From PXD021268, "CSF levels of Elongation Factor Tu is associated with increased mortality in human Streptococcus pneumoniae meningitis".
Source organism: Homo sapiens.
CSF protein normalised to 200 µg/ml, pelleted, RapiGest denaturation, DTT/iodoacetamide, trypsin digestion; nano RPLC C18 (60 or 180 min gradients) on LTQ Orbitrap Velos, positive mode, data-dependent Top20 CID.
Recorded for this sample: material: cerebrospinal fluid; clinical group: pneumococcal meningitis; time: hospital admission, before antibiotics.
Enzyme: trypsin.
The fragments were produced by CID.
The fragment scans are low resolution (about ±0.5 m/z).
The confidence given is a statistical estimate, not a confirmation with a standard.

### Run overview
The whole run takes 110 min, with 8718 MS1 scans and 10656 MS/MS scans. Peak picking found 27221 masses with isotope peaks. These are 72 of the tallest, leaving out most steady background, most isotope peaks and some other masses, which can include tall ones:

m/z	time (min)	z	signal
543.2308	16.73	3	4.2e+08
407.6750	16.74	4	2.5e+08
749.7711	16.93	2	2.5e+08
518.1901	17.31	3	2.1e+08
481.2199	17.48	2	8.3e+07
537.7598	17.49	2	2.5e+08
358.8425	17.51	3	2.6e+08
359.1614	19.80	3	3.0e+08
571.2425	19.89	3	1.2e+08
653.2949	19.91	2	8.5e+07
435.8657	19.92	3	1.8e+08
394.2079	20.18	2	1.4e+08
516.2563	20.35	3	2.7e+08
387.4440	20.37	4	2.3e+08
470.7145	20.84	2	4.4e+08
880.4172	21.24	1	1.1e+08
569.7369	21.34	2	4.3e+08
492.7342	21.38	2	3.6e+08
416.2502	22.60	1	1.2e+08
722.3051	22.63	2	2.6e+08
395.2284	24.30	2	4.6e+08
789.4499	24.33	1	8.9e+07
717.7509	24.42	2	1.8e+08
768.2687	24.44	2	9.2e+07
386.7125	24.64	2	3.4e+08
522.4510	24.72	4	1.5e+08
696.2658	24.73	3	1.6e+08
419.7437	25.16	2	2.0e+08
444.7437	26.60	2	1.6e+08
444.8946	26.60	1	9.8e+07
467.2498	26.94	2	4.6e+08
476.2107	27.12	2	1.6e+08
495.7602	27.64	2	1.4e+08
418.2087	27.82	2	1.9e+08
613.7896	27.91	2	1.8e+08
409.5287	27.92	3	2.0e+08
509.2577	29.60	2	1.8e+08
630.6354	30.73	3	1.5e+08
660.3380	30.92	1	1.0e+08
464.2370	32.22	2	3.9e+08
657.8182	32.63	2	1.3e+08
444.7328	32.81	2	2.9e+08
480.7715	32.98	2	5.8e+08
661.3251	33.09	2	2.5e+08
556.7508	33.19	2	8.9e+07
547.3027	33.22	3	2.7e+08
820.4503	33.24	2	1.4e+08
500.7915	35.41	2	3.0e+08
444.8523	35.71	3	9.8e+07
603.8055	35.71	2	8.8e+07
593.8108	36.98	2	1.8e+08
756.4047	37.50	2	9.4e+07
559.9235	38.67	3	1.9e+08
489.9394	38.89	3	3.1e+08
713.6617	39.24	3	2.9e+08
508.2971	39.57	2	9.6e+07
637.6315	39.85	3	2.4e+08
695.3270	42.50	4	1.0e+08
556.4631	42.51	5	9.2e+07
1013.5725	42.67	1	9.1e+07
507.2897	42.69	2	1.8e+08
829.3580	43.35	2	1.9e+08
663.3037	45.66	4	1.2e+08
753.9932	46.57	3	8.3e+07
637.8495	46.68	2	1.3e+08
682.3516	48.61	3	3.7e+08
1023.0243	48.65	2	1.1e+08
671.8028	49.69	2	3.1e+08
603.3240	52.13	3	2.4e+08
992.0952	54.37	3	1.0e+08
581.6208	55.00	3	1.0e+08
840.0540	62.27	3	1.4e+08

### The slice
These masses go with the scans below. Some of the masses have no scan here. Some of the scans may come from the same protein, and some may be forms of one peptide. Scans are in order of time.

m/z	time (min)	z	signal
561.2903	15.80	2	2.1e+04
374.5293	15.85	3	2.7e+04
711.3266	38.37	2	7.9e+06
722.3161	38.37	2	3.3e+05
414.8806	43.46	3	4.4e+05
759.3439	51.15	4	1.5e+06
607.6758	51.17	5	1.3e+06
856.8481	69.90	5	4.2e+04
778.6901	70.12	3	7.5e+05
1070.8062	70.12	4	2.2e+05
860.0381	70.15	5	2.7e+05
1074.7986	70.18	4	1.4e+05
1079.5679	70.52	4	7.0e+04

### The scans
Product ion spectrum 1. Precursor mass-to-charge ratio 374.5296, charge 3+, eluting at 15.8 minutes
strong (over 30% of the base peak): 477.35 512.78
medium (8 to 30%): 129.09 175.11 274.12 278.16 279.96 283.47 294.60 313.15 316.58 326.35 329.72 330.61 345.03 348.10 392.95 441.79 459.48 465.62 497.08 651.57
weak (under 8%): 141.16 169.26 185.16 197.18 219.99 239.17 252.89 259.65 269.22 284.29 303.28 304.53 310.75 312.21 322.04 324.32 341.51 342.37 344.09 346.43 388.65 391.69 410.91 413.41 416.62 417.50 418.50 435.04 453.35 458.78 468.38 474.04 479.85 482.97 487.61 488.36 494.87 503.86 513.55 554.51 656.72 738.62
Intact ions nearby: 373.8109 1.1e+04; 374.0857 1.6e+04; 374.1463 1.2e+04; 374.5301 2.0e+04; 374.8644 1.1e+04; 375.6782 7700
Likeliest peptide: PAAGSSPGKPPR
Match confidence: firm, 99%
Assignments: 141.16 -> a2, 175.11 -> y1, 313.15 -> b8 2+, 326.35 -> y6 2+, 413.41 -> y8 2+, 441.79 -> y9 2+, 477.35 -> y10 2+, 497.08 -> y4, 512.78 -> y11 2+, 651.57 -> y6

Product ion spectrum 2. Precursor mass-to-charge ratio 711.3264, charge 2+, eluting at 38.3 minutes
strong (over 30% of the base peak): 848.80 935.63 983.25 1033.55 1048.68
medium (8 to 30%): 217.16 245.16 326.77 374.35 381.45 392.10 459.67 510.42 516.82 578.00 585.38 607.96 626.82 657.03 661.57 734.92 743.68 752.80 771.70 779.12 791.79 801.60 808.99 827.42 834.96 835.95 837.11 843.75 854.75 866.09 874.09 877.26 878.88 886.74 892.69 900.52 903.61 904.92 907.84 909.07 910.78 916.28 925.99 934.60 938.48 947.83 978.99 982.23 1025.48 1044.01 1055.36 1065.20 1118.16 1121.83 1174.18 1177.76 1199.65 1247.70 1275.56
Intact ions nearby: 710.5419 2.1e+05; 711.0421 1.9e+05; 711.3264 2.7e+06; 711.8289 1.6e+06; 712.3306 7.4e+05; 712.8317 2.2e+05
Likeliest peptide: DEELSC(+57.02)TVVELK
Match confidence: firm, 99%
Assignments: 217.16 -> a2, 245.16 -> b2, 374.35 -> b3, 848.80 -> y7, 934.60 -> b8, 935.63 -> y8, 1033.55 -> b9, 1048.68 -> y9, 1177.76 -> y10, 1247.70 -> a11, 1275.56 -> b11

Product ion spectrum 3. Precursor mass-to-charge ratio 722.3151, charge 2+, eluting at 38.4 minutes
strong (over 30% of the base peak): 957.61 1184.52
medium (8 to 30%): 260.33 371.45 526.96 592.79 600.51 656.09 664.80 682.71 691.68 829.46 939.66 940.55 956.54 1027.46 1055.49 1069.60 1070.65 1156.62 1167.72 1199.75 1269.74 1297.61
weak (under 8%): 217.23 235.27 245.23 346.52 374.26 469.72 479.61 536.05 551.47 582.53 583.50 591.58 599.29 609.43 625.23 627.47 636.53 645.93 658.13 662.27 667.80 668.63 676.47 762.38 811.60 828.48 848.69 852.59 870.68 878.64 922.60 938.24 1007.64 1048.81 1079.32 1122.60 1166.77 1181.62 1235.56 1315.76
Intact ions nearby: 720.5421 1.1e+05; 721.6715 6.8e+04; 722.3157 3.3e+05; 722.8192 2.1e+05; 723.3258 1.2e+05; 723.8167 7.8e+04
Likeliest peptide: unassigned

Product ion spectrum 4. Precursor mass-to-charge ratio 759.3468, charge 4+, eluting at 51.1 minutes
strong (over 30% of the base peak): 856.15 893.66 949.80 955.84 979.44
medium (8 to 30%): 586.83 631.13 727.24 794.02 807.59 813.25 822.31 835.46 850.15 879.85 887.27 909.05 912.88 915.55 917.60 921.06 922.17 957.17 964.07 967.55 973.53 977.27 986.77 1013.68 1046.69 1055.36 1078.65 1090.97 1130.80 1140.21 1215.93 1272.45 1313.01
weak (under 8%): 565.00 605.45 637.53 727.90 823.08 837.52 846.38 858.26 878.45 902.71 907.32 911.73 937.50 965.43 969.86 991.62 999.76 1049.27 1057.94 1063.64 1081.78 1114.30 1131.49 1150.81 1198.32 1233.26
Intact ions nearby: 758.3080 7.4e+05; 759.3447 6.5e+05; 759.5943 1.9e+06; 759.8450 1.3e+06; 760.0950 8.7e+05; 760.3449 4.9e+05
Likeliest peptide: VADALTNAVAHVDDMPNALSALSDLHAHK plus a potassium ion in place of a proton (+37.956 Da), site not determined
Match confidence: good, 90%
Assignments: 586.83 -> y16 3+, 605.45 -> y5, 807.59 -> y7, 822.31 -> y23 3+, 837.52 -> b9-H2O, 856.15 -> y24 3+, 879.85 -> y16 2+, 887.27 -> b17 2+, 893.66 -> y25 3+, 955.84 -> y27 3+, 979.44 -> b19 2+ or y28 3+, 986.77 -> y18 2+, 991.62 -> y9, 1013.68 -> b20-H2O 2+, 1055.36 -> y19 2+, 1057.94 -> b21 2+, 1063.64 -> b11, 1078.65 -> y10, 1090.97 -> y20 2+, 1140.21 -> y21 2+, 1215.93 -> b24 2+, 1272.45 -> b25 2+

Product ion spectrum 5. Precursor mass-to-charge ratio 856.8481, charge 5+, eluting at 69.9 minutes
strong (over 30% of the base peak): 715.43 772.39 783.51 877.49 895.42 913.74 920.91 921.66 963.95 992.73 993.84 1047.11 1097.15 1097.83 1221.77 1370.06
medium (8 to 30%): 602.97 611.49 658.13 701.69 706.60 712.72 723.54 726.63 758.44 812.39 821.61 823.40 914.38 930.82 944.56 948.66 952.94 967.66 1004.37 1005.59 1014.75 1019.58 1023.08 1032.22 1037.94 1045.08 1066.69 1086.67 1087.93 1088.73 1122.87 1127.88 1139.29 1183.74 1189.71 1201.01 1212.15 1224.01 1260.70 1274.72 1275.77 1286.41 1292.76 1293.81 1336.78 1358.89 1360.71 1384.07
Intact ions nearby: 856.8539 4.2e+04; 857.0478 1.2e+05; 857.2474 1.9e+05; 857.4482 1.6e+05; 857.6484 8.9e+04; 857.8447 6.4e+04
Likeliest peptide: LLSHC(+57.02)LLVTLAAHLPAEFTPAVHASLDKFLASVSTVLTSK, carrying a sodium ion in place of a proton (+21.982 Da) at an undetermined site
Match confidence: tentative, 40%
Assignments: 611.49 -> b5 or b11 2+, 715.43 -> b13 2+, 758.44 -> y22 3+, 772.39 -> b14 2+, 913.74 -> y26 3+, 921.66 -> y9, 992.73 -> y10, 1037.94 -> y20 2+, 1088.73 -> y11-NH3, 1097.15 -> b30 3+, 1221.77 -> b11, 1292.76 -> b12, 1293.81 -> b12 M+1, 1336.78 -> b25 2+, 1370.06 -> y26 2+

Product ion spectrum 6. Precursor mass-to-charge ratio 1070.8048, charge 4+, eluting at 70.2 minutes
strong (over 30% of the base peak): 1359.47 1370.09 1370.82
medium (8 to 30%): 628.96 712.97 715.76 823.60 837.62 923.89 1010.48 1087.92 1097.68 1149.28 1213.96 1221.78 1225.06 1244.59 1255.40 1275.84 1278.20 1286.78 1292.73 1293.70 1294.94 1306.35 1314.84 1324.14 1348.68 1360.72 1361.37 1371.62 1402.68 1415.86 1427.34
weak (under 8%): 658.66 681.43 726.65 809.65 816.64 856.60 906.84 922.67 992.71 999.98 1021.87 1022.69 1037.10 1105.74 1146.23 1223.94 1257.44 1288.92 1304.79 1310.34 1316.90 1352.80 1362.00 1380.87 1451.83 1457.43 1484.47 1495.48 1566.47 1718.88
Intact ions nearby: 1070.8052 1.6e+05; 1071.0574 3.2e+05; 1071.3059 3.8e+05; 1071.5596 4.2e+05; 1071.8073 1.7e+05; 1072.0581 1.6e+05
Likeliest peptide: no confident match

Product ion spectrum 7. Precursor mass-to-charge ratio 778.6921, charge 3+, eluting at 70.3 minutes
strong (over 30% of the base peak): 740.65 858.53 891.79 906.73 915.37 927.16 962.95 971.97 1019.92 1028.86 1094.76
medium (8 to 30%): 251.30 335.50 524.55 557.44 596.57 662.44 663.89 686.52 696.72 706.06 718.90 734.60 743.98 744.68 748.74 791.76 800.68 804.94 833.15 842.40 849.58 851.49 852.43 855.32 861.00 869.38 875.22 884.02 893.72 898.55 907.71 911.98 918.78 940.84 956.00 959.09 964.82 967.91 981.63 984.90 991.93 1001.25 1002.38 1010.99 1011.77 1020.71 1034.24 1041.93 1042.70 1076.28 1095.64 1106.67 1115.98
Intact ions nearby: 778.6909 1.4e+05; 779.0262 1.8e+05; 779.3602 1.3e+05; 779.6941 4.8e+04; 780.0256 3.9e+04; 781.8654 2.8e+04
Likeliest peptide: not identified

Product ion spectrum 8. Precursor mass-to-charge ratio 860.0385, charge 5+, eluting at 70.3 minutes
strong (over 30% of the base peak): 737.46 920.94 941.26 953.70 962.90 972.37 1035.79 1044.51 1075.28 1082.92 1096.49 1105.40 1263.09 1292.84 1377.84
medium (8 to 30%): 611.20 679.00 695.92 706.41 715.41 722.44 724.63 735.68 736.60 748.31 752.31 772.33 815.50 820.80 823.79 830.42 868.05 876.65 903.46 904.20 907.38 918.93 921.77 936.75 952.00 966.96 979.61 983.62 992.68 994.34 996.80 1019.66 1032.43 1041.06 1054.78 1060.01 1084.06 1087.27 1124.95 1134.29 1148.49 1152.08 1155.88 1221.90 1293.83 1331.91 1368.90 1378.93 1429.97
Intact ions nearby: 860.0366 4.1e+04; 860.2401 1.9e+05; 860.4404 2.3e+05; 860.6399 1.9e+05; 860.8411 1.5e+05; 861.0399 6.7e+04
Likeliest peptide: LLSHC(+57.02)LLVTLAAHLPAEFTPAVHASLDKFLASVSTVLTSK with a calcium ion in place of two protons (+37.947 Da) (unlocalised)
Match confidence: good, 90%
Assignments: 611.20 -> b5, 715.41 -> b13 2+, 737.46 -> y21 3+, 920.94 -> b17 2+, 992.68 -> y10, 994.34 -> b18 2+, 1019.66 -> b9-H2O, 1044.51 -> b19 2+, 1105.40 -> y21 2+ or y11, 1155.88 -> y22 2+, 1221.90 -> b11, 1292.84 -> b12, 1377.84 -> y26 2+, 1429.97 -> b13

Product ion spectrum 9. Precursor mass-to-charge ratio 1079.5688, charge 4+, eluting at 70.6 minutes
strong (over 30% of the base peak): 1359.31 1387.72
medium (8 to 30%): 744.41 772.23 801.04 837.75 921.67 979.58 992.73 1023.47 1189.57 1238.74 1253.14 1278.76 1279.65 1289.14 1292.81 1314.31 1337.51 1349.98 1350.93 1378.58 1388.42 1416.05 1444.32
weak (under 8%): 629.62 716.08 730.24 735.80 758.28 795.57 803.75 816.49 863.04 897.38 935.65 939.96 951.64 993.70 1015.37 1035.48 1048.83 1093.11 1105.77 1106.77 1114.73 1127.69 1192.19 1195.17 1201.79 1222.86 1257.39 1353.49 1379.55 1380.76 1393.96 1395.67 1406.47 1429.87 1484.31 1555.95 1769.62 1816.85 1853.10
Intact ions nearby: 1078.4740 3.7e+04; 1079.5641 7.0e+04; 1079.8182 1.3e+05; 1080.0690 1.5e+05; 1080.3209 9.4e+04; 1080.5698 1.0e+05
Likeliest peptide: LLSHC(+57.02)LLVTLAAHLPAEFTPAVH(+57.02)ASLDKFLASVSTVLTSK
Match confidence: speculative, 25%
Alternative assignments: LLSHC(+57.02)LLVTLAAHLPAEFTPAVHASLD(+57.02)KFLASVSTVLTSK (speculative, 5%)
Same sequence; the site is what is uncertain.
Assignments for the first candidate: 772.23 -> b14 2+, 837.75 -> b7, 921.67 -> y9, 979.58 -> b27 3+, 992.73 -> y10, 993.70 -> y10 M+1, 1105.77 -> y11, 1114.73 -> y21 2+, 1238.74 -> y23 2+, 1253.14 -> y12, 1289.14 -> y36 3+, 1292.81 -> b12, 1378.58 -> y26-H2O 2+, 1380.76 -> y13, 1387.72 -> y26 2+, 1429.87 -> b13, 1853.10 -> y35 2+

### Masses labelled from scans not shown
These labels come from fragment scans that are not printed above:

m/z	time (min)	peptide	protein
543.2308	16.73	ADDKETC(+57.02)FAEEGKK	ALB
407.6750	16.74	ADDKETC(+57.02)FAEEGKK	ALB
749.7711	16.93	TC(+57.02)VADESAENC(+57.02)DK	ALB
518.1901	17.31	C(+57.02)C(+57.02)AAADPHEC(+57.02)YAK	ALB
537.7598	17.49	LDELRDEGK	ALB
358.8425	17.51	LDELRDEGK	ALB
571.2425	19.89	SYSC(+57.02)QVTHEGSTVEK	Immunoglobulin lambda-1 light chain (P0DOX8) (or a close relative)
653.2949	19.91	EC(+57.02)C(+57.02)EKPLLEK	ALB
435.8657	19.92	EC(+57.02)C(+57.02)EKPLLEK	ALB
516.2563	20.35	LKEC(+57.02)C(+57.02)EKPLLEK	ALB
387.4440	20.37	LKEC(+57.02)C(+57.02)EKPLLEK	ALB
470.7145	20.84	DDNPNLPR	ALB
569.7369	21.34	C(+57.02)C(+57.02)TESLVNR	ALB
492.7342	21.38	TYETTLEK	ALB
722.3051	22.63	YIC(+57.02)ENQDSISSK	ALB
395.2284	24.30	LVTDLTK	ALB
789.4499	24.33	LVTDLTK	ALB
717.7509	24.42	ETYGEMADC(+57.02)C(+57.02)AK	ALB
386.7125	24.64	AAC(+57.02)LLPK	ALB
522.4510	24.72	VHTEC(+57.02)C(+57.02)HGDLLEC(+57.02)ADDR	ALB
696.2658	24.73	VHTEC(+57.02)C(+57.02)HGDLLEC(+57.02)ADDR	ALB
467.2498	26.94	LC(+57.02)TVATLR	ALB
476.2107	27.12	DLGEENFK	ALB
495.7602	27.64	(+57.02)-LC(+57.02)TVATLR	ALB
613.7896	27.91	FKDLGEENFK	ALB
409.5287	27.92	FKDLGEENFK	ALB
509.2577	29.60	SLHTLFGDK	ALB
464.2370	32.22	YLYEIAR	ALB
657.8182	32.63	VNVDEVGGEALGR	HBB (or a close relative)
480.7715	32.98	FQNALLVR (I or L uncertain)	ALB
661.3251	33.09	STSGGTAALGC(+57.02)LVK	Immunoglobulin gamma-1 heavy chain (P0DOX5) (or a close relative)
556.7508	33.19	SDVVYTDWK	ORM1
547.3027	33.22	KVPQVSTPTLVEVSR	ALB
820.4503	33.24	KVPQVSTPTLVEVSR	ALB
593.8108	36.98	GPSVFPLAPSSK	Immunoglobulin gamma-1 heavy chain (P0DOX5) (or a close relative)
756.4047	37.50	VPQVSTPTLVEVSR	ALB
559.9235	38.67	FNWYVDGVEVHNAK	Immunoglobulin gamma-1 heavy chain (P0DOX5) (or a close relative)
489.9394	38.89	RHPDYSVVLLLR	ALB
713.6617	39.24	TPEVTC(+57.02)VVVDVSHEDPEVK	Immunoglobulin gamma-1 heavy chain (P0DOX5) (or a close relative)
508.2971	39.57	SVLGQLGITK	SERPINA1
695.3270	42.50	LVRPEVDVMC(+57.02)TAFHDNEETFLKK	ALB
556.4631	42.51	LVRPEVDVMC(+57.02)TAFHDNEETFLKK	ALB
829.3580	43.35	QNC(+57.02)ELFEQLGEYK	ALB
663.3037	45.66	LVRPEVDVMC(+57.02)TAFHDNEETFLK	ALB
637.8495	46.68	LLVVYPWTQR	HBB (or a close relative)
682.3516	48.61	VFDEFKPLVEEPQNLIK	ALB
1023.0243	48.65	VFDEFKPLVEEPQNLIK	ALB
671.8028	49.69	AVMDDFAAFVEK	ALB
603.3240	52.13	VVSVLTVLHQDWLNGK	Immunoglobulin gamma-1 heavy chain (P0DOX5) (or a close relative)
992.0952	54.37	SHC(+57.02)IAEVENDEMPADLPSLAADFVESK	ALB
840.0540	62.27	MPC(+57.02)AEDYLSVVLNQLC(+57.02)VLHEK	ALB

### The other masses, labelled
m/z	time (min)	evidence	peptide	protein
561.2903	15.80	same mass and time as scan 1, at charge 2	PAAGSSPGKPPR	CST3
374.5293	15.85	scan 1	PAAGSSPGKPPR	CST3
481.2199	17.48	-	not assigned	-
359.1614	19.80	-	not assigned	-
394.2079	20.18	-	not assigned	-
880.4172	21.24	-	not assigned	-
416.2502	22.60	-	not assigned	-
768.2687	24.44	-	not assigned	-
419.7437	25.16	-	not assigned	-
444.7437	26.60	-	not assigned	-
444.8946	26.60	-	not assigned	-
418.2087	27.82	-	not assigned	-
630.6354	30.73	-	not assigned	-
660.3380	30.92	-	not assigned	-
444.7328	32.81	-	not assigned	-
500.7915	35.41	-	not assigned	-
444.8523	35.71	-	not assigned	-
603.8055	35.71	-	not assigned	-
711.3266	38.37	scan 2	DEELSC(+57.02)TVVELK	SERPINA3
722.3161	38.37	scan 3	not assigned	-
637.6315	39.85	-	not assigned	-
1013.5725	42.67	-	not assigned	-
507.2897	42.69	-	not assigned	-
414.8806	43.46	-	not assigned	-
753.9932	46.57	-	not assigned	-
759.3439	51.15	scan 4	VADALTNAVAHVDDMPNALSALSDLHAHK with a potassium ion in place of a proton (+37.956 Da) (unlocalised)	HBA1 (or a close relative)
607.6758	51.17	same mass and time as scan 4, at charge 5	VADALTNAVAHVDDMPNALSALSDLHAHK plus a potassium ion in place of a proton (+37.956 Da), site not determined	HBA1 (or a close relative)
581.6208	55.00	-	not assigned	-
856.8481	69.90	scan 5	LLSHC(+57.02)LLVTLAAHLPAEFTPAVHASLDKFLASVSTVLTSK with a sodium ion in place of a proton (+21.982 Da); the site is not settled (only a guess)	HBA1 (or a close relative), if the peptide is right
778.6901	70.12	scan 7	not assigned	-
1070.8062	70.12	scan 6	not assigned	-
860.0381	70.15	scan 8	LLSHC(+57.02)LLVTLAAHLPAEFTPAVHASLDKFLASVSTVLTSK + a calcium ion in place of two protons (+37.947 Da) (site open)	HBA1 (or a close relative)
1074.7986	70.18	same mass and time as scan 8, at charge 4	LLSHC(+57.02)LLVTLAAHLPAEFTPAVHASLDKFLASVSTVLTSK with a calcium ion in place of two protons (+37.947 Da) (unlocalised)	HBA1 (or a close relative)
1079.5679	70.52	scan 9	LLSHC(+57.02)LLVTLAAHLPAEFTPAVH(+57.02)ASLDKFLASVSTVLTSK (only a guess)	HBA1 (or a close relative), if the peptide is right

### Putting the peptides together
- Scans 4 and 8: 2 peptides of Hemoglobin subunit alpha (HBA1, P69905). These scans cover residues 63-91 and 101-140 of its 142 residues. Scans 5 and 9 may belong here too.